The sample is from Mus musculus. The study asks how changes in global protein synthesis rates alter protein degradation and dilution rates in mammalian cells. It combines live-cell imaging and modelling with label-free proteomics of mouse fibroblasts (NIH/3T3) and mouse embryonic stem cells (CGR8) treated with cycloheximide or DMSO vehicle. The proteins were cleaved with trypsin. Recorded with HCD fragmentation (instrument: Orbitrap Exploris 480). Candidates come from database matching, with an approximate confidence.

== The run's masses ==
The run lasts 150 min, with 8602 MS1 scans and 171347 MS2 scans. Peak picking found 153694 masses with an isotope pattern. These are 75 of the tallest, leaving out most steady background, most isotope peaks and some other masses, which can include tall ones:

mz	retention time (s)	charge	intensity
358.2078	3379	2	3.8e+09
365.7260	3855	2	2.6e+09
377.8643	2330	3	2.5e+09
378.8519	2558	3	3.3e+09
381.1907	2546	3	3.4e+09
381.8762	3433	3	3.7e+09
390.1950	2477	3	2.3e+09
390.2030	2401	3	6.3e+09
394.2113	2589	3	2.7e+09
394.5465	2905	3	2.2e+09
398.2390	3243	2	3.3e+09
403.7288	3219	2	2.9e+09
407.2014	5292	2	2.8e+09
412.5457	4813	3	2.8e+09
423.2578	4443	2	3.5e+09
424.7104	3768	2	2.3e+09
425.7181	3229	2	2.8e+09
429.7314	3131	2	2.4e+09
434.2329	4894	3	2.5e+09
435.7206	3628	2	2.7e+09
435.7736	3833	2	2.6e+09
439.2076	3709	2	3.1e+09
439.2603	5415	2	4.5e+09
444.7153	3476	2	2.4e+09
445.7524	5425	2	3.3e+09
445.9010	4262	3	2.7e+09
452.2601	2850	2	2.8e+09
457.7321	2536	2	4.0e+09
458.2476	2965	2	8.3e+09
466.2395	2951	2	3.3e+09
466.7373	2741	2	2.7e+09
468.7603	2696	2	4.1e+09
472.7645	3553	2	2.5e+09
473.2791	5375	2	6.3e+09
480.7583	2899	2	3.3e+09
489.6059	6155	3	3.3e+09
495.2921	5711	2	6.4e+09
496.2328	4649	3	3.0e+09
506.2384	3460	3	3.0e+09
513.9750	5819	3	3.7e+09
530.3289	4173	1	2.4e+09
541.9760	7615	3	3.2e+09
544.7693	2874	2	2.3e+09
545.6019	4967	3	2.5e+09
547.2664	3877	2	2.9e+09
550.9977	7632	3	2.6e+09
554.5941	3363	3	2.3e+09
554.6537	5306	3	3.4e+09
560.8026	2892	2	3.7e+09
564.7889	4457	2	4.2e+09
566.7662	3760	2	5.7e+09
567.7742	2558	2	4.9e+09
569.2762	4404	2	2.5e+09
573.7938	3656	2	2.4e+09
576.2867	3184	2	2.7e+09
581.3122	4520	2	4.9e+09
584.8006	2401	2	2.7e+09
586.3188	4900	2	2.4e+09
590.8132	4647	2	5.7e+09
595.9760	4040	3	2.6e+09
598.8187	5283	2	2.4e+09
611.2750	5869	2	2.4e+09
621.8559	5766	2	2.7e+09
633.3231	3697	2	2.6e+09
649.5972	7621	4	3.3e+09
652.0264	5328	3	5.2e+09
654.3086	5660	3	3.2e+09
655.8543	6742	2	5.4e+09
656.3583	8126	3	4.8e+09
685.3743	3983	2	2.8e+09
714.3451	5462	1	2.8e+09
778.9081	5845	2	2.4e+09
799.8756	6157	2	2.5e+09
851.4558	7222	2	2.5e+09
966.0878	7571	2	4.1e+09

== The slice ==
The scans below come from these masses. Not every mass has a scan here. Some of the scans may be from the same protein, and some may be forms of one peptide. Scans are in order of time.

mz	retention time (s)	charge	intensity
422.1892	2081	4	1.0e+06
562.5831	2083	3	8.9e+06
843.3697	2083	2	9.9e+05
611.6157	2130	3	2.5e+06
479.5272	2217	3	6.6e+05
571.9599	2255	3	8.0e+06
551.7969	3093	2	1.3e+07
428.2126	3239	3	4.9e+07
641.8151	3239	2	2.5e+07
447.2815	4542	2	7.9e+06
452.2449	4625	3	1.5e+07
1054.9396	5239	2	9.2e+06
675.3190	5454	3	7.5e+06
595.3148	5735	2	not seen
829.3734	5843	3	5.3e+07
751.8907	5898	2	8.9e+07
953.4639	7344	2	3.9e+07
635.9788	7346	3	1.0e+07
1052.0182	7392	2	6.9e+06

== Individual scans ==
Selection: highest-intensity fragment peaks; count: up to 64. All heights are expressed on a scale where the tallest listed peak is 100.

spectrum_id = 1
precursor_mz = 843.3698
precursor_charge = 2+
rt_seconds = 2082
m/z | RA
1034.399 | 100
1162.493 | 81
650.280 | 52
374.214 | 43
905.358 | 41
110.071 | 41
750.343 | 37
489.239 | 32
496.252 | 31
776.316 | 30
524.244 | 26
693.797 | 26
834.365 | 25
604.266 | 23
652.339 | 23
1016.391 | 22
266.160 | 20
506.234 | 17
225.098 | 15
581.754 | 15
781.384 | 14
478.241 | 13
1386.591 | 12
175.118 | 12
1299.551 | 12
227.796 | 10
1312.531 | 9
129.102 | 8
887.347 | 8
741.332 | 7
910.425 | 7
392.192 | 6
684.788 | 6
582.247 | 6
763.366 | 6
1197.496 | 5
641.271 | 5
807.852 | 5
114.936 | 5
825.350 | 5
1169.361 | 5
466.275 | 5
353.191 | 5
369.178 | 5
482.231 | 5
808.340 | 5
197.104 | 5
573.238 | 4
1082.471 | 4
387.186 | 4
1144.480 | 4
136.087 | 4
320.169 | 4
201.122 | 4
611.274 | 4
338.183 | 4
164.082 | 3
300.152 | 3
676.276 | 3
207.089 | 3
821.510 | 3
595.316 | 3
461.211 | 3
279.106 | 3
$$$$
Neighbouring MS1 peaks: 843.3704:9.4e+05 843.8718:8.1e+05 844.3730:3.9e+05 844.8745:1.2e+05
Assignments:
  1034.399 y9
  1162.493 y10
  650.280 y11^2
  374.214 y3
  905.358 y8
  110.071 immonium H
  750.343 y13^2
  489.239 y4
  496.252 a5
  776.316 y7
  524.244 b5
  693.797 y12^2
  834.365 precursor-18^2
  604.266 y5
  652.339 b6
  1016.391 y9-18
  266.160 int. HK
  506.234 b5-18
  225.098 int. SH
  581.754 y10^2
  781.384 b7
  1386.591 y12
  175.118 y1
  1299.551 y11
  1312.531 b12
  887.347 y8-18
  741.332 y13-18^2
  910.425 b8
  684.788 y12-18^2
  763.366 b7-18
  1197.496 b11
  641.271 y11-18^2
  807.852 y14^2
  466.275 int. LSHK
  353.191 int. SHK
  369.178 b4-18
  197.104 int. SH-28
  573.238 y10-17^2
  1082.471 b10
  387.186 b4
  1144.480 y10-18
  320.169 int. LSH-18
  201.122 int. LS
  338.183 int. LSH
  300.152 b3
  207.089 int. SH-18
Candidate: ADLSHKEEGDDDQAR
Estimated confidence: secure
Also possible: nothing close

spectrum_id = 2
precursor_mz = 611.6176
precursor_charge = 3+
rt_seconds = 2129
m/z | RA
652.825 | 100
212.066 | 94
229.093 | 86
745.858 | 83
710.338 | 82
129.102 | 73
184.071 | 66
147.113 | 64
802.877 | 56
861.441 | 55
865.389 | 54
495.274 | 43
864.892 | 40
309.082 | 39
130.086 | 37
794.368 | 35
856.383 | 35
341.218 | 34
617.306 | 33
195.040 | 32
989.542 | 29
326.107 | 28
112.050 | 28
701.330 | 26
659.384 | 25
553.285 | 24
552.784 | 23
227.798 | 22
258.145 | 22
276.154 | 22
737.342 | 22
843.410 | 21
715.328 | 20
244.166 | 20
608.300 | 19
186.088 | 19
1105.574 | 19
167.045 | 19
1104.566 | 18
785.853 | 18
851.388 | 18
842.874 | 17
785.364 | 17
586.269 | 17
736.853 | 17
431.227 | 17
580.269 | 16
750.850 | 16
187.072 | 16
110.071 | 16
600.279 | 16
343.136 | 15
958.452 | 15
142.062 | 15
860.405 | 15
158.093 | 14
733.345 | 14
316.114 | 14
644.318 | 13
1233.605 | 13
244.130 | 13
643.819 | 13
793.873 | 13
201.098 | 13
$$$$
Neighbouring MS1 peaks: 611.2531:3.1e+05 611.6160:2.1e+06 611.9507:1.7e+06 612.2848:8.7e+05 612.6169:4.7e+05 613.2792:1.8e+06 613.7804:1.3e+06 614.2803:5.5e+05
Assignments:
  652.825 y11^2
  212.066 b2-17
  229.093 b2
  745.858 y13^2
  710.338 y12^2
  129.102 y1-18
  147.113 y1
  802.877 y14^2
  861.441 y7
  495.274 y8^2
  130.086 y1-17
  794.368 y14-17^2
  617.306 y10^2
  989.542 y8
  326.107 b3-17
  701.330 y12-18^2
  659.384 y5
  553.285 y9^2 iso1
  552.784 y9^2
  258.145 y2-18
  276.154 y2
  737.342 y13-17^2
  608.300 y10-18^2
  186.088 int. NA
  1105.574 y9 iso1
  1104.566 y9
  851.388 y15-17^2
  736.853 y13-18^2
  431.227 y7^2
  187.072 int. AD
  343.136 b3
  158.093 int. NA-28
  316.114 int. DAE
  644.318 y11-17^2
  1233.605 y10
  244.130 int. DK
  643.819 y11-18^2
  793.873 y14-18^2
  201.098 a2
Candidate: NNNADAEDKSDRNLEK
Estimated confidence: secure
Also possible: nothing close

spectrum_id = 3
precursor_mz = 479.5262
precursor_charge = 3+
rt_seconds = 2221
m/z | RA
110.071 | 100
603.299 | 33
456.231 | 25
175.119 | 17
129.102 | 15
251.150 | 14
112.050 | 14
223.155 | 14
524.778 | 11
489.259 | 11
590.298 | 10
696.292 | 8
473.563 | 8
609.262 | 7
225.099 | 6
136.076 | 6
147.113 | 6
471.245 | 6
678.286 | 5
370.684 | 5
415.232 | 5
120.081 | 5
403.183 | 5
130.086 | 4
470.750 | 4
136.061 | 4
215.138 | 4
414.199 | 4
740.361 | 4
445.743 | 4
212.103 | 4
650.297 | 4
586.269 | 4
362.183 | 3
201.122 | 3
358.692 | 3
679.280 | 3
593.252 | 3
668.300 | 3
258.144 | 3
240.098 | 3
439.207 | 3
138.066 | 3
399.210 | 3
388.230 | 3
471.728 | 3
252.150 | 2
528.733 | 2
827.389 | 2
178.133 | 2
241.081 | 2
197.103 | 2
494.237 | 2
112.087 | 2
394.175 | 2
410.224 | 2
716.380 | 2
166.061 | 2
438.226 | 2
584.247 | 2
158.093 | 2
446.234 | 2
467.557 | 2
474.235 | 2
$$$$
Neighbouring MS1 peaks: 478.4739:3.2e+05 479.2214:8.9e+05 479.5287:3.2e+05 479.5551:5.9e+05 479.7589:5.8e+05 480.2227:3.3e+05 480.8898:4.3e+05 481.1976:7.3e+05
Assignments: no ion series assigned
Candidate: not identified

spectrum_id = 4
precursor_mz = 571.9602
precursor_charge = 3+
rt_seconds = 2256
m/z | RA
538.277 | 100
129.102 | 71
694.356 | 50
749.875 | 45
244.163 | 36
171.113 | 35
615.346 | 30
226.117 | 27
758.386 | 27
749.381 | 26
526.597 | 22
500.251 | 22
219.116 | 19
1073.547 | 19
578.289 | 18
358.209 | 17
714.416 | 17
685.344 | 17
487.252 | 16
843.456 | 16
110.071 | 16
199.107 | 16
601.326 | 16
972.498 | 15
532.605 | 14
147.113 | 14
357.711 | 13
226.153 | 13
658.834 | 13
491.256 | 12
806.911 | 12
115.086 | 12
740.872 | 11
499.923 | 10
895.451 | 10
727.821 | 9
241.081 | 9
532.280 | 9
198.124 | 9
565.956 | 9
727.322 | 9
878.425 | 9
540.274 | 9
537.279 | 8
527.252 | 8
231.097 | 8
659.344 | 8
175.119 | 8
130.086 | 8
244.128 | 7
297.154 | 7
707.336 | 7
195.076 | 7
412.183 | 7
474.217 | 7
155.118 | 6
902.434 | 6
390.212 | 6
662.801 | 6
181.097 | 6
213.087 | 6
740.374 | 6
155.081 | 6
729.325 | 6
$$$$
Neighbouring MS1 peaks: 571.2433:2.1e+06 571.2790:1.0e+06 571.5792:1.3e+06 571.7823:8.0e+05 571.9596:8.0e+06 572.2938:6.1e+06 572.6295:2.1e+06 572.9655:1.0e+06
Assignments:
  538.277 y14^3
  129.102 y1-18
  694.356 y12^2
  749.875 y13-17^2
  244.163 y2
  171.113 a2
  615.346 y5
  226.117 int. PQ
  758.386 y13^2
  749.381 y13-18^2
  1073.547 y9
  358.209 y3
  714.416 y6
  487.252 y4
  843.456 y7
  199.107 b2
  601.326 y10^2
  972.498 y8
  147.113 y1
  357.711 y6^2
  226.153 y2-18
  658.834 y11^2
  806.911 y14^2
  198.124 int. PQ-28
  565.956 precursor-18^3
  540.274 int. PQADK
  537.279 y9^2
  231.097 int. TE
  130.086 y1-17
  244.128 y4^2
  297.154 int. PQA
  412.183 int. PQAD
  474.217 int. DKTE
  181.097 b2-18
  213.087 int. TE-18
Candidate: TPQADKTEEVKENPK
Estimated confidence: secure
Also possible: nothing close
Likely also present: EEEMRDTNESTNTR [z=3] - y1 175.119, y3 390.212, y4 491.256, y5 578.289, y6 707.336

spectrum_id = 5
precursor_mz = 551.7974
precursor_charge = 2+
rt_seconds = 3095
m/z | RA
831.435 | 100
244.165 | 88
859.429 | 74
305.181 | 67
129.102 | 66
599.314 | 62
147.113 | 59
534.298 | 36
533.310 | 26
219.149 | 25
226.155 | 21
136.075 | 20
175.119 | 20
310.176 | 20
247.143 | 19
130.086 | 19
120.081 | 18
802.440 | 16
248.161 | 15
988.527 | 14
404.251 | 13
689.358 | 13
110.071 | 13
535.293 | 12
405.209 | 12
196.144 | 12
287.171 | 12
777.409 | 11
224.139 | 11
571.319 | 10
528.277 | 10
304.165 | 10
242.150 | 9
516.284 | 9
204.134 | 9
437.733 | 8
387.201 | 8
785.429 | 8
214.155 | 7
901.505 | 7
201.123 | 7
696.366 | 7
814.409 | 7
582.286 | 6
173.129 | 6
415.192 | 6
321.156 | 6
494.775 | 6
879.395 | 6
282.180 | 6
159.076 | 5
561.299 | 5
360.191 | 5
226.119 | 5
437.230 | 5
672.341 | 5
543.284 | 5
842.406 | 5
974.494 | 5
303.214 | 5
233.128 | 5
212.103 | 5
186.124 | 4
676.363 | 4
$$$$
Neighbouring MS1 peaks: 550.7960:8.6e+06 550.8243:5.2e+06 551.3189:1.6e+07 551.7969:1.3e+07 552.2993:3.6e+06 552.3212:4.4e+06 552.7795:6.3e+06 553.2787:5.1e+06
Assignments:
  831.435 a7
  244.165 y2
  859.429 b7
  129.102 y1-18
  599.314 b5
  147.113 y1
  226.155 y2-18
  136.075 immonium Y
  130.086 y1-17
  571.319 a5
  528.277 b4
  387.201 a3
  696.366 b6
  582.286 b5-17
  415.192 b3
  282.180 int. LAP
  543.284 precursor-17^2
  842.406 b7-17
Candidate: REELAPYPK
Estimated confidence: secure
Also possible: nothing close

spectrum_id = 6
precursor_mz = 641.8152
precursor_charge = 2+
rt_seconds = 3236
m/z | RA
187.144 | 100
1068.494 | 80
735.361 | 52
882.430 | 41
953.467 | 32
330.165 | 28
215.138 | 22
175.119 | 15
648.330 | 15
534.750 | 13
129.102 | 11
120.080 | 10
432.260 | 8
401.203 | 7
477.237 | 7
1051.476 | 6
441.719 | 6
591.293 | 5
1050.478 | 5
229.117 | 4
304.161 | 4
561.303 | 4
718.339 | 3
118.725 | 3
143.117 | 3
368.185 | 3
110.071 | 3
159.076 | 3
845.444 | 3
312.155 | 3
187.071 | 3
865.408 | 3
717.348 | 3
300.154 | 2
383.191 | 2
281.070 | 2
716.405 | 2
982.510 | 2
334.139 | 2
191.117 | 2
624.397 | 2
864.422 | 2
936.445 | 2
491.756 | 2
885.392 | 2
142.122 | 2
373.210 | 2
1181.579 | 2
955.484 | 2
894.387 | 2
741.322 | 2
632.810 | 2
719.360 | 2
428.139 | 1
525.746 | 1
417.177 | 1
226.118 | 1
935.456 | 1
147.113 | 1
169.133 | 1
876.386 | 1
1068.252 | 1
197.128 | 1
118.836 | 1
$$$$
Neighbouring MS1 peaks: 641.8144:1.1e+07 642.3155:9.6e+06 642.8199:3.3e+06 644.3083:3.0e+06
Assignments:
  187.144 a2
  1068.494 y9
  735.361 y6
  882.430 y7
  953.467 y8
  330.165 b3
  215.138 b2
  175.119 y1
  648.330 y5
  534.750 y9^2
  120.080 immonium F
  432.260 y3
  401.203 b4
  477.237 y8^2
  1051.476 y9-17
  441.719 y7^2
  591.293 y10^2
  1050.478 y9-18
  229.117 int. LD
  304.161 y2
  561.303 y4
  718.339 y6-17
  368.185 y6^2
  159.076 int. DA-28
  312.155 b3-18
  187.071 int. DA
  865.408 y7-17
  717.348 y6-18
  300.154 int. LDA
  383.191 b4-18
  334.139 int. DAF
  864.422 y7-18
  936.445 y8-17
  373.210 a4
  1181.579 y10
  632.810 precursor-18^2
  525.746 y9-18^2
  935.456 y8-18
  197.128 b2-18
Candidate: TLDAFSSEKER
Estimated confidence: secure
Also possible: nothing close

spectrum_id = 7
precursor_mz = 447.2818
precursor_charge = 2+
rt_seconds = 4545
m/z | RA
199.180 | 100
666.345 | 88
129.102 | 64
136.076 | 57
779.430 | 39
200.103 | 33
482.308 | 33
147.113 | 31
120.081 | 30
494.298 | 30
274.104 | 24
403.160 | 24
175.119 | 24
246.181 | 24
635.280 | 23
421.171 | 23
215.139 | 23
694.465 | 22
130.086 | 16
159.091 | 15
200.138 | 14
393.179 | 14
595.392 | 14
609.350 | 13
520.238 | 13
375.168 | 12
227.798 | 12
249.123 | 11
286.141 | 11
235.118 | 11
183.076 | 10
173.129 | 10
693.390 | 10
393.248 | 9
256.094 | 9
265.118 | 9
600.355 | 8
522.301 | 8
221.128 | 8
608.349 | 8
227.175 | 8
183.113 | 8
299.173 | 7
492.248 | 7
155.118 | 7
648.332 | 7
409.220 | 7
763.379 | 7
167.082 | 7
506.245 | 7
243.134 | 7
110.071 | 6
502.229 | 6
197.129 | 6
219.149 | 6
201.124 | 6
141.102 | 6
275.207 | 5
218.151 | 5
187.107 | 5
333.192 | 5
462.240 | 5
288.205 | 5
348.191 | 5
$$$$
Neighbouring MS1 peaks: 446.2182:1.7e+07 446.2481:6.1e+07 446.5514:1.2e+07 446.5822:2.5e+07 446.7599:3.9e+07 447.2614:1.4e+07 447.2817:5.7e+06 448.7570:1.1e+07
Assignments:
  200.103 b2
  482.308 y4
  175.119 y1
  694.465 y6
  595.392 y5
  183.076 b2-17
  299.173 b3
  288.205 y2
Candidate: AQVLPPLR
Estimated confidence: probable
Also possible: nothing close

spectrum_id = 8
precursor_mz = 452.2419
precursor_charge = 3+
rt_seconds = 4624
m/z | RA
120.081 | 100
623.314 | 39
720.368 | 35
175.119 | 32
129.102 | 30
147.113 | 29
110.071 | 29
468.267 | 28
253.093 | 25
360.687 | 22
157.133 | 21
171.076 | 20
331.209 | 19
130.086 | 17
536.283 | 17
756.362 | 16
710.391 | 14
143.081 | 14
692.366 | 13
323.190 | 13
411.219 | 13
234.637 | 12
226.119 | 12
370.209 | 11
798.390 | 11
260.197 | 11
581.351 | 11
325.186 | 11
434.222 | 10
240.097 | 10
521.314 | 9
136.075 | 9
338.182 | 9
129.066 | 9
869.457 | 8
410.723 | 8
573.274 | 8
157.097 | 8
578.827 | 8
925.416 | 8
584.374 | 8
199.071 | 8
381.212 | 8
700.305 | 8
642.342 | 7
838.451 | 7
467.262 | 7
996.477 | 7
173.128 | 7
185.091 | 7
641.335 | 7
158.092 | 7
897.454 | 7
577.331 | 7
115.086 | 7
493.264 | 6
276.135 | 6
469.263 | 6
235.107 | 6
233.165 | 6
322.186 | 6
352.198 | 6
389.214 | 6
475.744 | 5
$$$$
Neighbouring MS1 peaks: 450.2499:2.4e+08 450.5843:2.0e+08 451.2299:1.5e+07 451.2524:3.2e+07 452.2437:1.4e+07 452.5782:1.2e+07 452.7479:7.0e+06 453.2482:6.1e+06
Assignments:
  120.081 immonium F
  175.119 y1
  110.071 immonium H
  468.267 y4
  331.209 y3
  756.362 b6-18
  710.391 y6
  411.219 y7-17^2
  234.637 y4^2
  370.209 b3
  581.351 y5
  240.097 b2-17
  869.457 b7-18
  410.723 y7-18^2
  838.451 y7
  158.092 y1-17
  493.264 y8^2
  352.198 b3-18
Candidate: QQLFQELHGVR
Estimated confidence: probable
Also possible: nothing close

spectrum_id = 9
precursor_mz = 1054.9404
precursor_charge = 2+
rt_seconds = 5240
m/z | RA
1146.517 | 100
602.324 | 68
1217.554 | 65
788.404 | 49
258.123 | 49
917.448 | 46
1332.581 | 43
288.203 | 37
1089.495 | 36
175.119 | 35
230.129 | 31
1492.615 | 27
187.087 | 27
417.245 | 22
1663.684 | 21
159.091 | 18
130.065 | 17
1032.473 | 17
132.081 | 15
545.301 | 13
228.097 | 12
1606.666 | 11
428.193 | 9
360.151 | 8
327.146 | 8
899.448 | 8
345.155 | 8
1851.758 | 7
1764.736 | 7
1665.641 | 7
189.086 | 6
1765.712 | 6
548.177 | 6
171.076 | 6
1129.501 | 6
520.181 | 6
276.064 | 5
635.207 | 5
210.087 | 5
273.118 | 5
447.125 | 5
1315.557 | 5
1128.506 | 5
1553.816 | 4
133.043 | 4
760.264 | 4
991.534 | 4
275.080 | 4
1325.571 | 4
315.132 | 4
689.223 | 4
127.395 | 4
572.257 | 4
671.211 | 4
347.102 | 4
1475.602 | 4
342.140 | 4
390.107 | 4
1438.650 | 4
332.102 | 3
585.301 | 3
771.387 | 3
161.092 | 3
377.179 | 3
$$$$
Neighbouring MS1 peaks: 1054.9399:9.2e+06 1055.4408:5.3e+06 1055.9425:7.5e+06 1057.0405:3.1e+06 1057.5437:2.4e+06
Assignments:
  1146.517 y10
  602.324 y5
  1217.554 y11
  788.404 y6
  258.123 b2
  917.448 y7
  1332.581 y12
  288.203 y2
  1089.495 y9
  175.119 y1
  230.129 a2
  1492.615 y13
  417.245 y3
  1663.684 y15
  159.091 immonium W
  1032.473 y8
  545.301 y4
  1606.666 y14
  428.193 b4-18
  360.151 int. STGN
  327.146 b3-18
  345.155 b3
  1851.758 y17
  1764.736 y16
  189.086 int. ST
  171.076 int. ST-18
  1129.501 y10-18 iso1
  276.064 int. C(cam)D
  273.118 int. TGN
  1315.557 y12-17
  1128.506 y10-18
  133.043 immonium C(cam)
  275.080 int. NC(cam)
  315.132 int. GQE
  347.102 int. C(cam)DA
  390.107 int. NC(cam)D
  332.102 int. GNC(cam)
  585.301 y5-17
  161.092 int. ST-28
Candidate: AWSTGNC(cam)DAGGDEWGQEIR
Estimated confidence: secure
Also possible: nothing close

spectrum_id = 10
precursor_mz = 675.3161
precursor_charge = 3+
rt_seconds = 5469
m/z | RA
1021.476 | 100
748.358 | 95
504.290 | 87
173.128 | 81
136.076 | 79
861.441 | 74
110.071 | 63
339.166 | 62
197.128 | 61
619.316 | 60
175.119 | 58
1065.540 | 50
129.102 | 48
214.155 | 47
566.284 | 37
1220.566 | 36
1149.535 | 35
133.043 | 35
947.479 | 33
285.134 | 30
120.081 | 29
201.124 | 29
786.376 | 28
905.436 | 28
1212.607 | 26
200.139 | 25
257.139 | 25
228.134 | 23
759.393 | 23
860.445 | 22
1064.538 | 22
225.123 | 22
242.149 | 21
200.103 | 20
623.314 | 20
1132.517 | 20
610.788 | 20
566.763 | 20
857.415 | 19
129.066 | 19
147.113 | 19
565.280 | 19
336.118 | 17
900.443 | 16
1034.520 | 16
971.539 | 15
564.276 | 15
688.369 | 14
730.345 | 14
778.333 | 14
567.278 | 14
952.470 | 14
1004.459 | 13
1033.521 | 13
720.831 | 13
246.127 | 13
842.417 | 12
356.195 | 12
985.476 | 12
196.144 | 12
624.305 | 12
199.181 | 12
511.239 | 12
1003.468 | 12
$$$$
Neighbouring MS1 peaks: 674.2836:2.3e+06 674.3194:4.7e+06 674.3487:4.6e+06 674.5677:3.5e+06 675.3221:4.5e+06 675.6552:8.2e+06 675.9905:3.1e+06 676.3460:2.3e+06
Assignments:
  1021.476 y9
  748.358 y7
  504.290 y5
  136.076 immonium Y
  861.441 y8
  339.166 b3-17
  619.316 y6
  175.119 y1
  214.155 a2
  1220.566 y11
  1149.535 y10
  133.043 immonium C(cam)
  786.376 b7-18
  200.139 int. LN-28
  228.134 int. LN
  225.123 b2-17
  242.149 b2
  200.103 int. AQ
  623.314 b6-18
  610.788 y11^2
  857.415 b8-18
  336.118 int. DGY
  730.345 y7-18
  567.278 b5-17
  720.831 y13^2
  356.195 b3
  985.476 b9-18
  511.239 y9^2
Candidate: QLNLDGYAQC(cam)LEDGSGKR
Estimated confidence: probable
Also possible: nothing close

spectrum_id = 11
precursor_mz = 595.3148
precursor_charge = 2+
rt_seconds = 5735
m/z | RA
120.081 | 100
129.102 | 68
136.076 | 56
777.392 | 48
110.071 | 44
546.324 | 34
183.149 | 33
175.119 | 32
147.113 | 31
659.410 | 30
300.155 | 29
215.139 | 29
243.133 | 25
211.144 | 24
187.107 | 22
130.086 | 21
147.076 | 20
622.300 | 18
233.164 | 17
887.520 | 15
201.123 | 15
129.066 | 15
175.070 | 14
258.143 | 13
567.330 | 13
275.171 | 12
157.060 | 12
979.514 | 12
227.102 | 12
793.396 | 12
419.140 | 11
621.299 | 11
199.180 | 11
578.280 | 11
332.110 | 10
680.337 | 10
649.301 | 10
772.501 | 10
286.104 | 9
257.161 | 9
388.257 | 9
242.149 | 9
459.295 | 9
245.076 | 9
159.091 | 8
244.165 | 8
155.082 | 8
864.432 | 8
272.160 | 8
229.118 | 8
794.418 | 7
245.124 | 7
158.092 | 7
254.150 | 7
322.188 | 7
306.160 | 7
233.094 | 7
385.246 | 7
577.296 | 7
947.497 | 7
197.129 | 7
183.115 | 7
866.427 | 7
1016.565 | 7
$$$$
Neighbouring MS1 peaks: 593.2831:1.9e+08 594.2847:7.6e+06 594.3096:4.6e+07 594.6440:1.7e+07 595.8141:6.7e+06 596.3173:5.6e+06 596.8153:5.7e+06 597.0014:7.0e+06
Assignments:
  129.102 y1-18
  136.076 immonium Y
  777.392 y6
  147.113 y1
  300.155 b3
  215.139 a2
  243.133 b2
  130.086 y1-17
  680.337 y5
  159.091 immonium W
  272.160 a3
  947.497 y8
Candidate: IEGLPPSWYK
Estimated confidence: secure
Also possible: nothing close
Likely also present: SSEDLLSALQK [z=2] - b2 175.070, y2 275.171, y3 388.257, b4 419.140, y4 459.295, y5 546.324, y6 659.410, y8 887.520, y9 1016.565

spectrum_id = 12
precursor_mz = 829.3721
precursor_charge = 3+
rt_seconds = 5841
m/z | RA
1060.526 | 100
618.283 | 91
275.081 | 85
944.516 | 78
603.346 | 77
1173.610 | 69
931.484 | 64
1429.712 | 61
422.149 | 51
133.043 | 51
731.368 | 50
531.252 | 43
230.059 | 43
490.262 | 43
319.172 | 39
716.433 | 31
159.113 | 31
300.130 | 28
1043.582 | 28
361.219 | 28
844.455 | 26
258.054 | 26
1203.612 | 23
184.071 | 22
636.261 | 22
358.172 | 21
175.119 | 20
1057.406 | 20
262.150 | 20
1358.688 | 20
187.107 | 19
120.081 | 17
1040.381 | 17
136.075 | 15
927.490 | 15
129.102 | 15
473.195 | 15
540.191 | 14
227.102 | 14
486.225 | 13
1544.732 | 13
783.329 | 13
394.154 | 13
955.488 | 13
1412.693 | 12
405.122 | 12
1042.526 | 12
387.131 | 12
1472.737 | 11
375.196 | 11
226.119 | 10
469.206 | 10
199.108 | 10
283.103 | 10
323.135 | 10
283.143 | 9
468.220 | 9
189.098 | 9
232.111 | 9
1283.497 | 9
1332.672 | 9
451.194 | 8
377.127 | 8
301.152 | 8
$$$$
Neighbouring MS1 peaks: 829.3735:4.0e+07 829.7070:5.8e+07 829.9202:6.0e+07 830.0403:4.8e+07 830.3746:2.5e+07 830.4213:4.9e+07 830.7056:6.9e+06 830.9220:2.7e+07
Assignments:
  275.081 b2
  944.516 y8
  603.346 y5
  1429.712 y12
  422.149 b3
  133.043 a1
  490.262 y4
  716.433 y6
  1043.582 y9
  361.219 y3
  258.054 b2-17
  1203.612 y10
  175.119 y1
  1057.406 b8
  262.150 y2
  120.081 immonium F
  1040.381 b8-17
  136.075 immonium Y
  927.490 y8-17
  227.102 int. PE
  1544.732 y13
  394.154 a3
  1412.693 y12-17
  405.122 b3-17
  387.131 int. PEC(cam)
  199.108 int. PE-28
  1283.497 b10
Candidate: C(cam)NFYDNKDPEC(cam)VNNLLEVSR
Estimated confidence: secure
Also possible: nothing close
Likely also present: SVNGQIESLISPDGSR [z=2] - b2 187.107, b3 301.152, y3 319.172, b4 358.172, y5 531.252, y6 618.283, y7 731.368, y8 844.455, y9 931.484, y10 1060.526, y11 1173.610, y13 1358.688, y14 1472.737

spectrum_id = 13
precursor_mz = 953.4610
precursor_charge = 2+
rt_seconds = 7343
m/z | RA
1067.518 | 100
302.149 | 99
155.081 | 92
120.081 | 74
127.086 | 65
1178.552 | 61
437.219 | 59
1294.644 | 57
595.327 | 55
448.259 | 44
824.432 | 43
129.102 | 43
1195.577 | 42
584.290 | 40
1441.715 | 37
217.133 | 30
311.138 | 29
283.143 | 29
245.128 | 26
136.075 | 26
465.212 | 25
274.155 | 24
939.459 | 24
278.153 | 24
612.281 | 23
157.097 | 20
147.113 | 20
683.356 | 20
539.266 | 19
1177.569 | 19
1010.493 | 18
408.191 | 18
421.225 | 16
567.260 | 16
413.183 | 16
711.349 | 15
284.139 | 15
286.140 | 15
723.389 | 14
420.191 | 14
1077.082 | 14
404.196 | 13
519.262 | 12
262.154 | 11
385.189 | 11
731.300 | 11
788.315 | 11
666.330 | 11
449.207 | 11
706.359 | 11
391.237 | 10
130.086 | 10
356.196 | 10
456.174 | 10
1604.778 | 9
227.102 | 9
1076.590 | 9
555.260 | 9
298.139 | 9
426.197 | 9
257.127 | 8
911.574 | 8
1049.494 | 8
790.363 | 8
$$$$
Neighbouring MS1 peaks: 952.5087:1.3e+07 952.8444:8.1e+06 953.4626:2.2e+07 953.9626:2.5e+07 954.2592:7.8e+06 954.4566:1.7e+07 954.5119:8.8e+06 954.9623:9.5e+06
Assignments:
  1067.518 y10
  302.149 b3
  155.081 b2
  120.081 immonium F
  127.086 a2
  1178.552 y11-17
  437.219 a4
  1294.644 y12
  595.327 y5
  448.259 y4
  824.432 y7
  129.102 y1-18
  1195.577 y11
  1441.715 y13
  217.133 int. PF-28
  311.138 int. FY
  283.143 int. FY-28
  245.128 int. PF
  136.075 immonium Y
  465.212 b4
  274.155 a3
  939.459 y8
  278.153 y2
  612.281 b5
  147.113 y1
  683.356 a6
  1177.569 y11-18
  1010.493 y9
  408.191 int. PFY
  711.349 b6
  284.139 b3-18
  723.389 y6
  706.359 y6-17
  391.237 y3
  130.086 y1-17
  1604.778 y14
  555.260 int. PFYF
Candidate: GPFYFVQGADTQFGLMK
Estimated confidence: secure
Also possible: nothing close

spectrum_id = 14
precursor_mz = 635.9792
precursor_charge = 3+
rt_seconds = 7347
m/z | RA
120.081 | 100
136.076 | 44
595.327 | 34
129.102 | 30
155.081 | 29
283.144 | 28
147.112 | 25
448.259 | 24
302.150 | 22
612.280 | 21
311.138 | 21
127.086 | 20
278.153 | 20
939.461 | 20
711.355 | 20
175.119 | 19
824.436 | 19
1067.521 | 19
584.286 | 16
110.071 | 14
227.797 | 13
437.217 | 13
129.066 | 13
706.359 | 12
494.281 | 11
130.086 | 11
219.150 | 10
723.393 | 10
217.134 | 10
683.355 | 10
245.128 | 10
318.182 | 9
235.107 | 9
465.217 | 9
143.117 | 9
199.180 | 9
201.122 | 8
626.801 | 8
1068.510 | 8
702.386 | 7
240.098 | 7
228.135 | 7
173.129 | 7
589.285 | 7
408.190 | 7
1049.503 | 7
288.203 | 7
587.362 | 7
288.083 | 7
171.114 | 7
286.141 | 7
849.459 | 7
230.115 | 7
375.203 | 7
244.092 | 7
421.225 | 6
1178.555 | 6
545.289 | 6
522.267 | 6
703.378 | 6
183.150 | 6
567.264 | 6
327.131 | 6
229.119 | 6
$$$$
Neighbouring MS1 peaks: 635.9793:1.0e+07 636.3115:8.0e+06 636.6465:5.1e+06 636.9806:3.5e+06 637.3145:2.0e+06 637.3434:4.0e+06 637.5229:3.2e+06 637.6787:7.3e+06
The same neutral mass as scan 13, in a different charge state and at about the same time. Shared peaks include that scan's y1, y2, y4, y5, y6, y7, y8 and y10.
Assignments:
  120.081 immonium F
  136.076 immonium Y
  595.327 y5
  129.102 y1-18
  155.081 b2
  283.144 int. FY-28
  147.112 y1
  448.259 y4
  302.150 b3
  612.280 b5
  311.138 int. FY
  127.086 a2
  278.153 y2
  939.461 y8
  711.355 b6
  824.436 y7
  1067.521 y10
  584.286 a5
  437.217 a4
  129.066 int. GA
  706.359 y6-17
  130.086 y1-17
  723.393 y6
  217.134 int. PF-28
  683.355 a6
  245.128 int. PF
  318.182 int. FGL
  465.217 b4
  143.117 int. GL-28
  228.135 int. VQ
  589.285 y11-18^2
  408.190 int. PFY
  1049.503 y10-18
  171.114 int. GL
  230.115 int. TQ
  375.203 int. FVQ
  244.092 int. GAD
  1178.555 y11-17
Candidate: GPFYFVQGADTQFGLMK
Estimated confidence: secure
Also possible: nothing close

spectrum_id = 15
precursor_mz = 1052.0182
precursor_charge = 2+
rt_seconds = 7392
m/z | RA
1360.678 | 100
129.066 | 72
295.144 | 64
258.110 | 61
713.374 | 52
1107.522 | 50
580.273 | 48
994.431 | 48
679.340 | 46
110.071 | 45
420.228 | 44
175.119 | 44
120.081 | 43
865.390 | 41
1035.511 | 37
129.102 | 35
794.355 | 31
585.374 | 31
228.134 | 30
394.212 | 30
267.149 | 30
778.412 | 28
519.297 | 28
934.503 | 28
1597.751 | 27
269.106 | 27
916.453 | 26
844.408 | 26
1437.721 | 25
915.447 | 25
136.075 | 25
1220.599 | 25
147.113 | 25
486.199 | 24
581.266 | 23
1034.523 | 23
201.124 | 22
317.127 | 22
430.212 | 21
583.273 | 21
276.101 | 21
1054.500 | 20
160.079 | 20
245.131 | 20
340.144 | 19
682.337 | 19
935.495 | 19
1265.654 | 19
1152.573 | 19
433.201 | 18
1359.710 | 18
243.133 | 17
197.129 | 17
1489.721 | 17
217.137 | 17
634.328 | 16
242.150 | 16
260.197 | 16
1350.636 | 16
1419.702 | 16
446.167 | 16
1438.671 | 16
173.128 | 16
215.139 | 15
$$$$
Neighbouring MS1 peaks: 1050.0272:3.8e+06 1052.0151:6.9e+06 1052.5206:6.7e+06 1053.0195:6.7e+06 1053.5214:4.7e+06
Assignments:
  295.144 b2
  713.374 y6
  110.071 immonium H
  175.119 y1
  120.081 immonium F
  394.212 b3
  267.149 a2
  916.453 y8 iso1
  844.408 y7
  915.447 y8
Candidate: FFVLC(cam)GDLVHAMPGTPWR
Estimated confidence: probable
Also possible: nothing close
Likely also present: GAELSEENSEGGLHVDLAQIIEAC(cam)DVC(cam)LK [z=3] - b2 129.066, y1 147.113, b3 258.110, y2 260.197, y3 420.228, y4 519.297, y6 794.355, y7 865.390, y8 994.431, y9 1107.522, y10 1220.599, y12 1419.702

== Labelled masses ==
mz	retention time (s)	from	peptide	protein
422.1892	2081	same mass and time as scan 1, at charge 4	ADLSHKEEGDDDQAR	Wdhd1
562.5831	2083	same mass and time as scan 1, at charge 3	ADLSHKEEGDDDQAR	Wdhd1
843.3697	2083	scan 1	ADLSHKEEGDDDQAR	Wdhd1
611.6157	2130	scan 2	NNNADAEDKSDRNLEK	Pqbp1
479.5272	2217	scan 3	unlabelled	-
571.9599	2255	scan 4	TPQADKTEEVKENPK	Wdhd1
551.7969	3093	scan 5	REELAPYPK	Pqbp1
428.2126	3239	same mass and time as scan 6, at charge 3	TLDAFSSEKER	Cpped1
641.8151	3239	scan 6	TLDAFSSEKER	Cpped1
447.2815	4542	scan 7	AQVLPPLR	Ric8a
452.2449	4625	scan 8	QQLFQELHGVR	Ric8a
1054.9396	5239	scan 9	AWSTGNC(cam)DAGGDEWGQEIR	Cpped1
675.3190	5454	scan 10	QLNLDGYAQC(cam)LEDGSGKR	Tsen54
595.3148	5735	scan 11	IEGLPPSWYK	Pqbp1
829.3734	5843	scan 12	C(cam)NFYDNKDPEC(cam)VNNLLEVSR	Ctsa
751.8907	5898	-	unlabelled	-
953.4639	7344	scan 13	GPFYFVQGADTQFGLMK	Cpped1
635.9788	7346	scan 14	GPFYFVQGADTQFGLMK	Cpped1
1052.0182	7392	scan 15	FFVLC(cam)GDLVHAMPGTPWR	Cpped1

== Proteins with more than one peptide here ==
- Scans 1 and 4: 2 peptides of WD repeat and HMG-box DNA-binding protein 1 (Wdhd1, P59328). These scans cover residues 385-399 and 974-988 of its 1117 residues.
- Scans 2, 5 and 11: 3 peptides of Polyglutamine-binding protein 1 (Pqbp1, Q91VJ5). These scans cover residues 45-54, 94-109 and 179-187 of its 263 residues.
- Scans 6, 9, 13, 14 and 15: 4 peptides of Serine/threonine-protein phosphatase CPPED1 (Cpped1, Q8BFS6). These scans cover residues 17-27, 31-66 and 84-101 of its 312 residues.
- Scans 7 and 8: 2 peptides of Chaperone Ric-8A (Ric8a, Q3TIR3). These scans cover residues 180-190 and 353-360 of its 530 residues.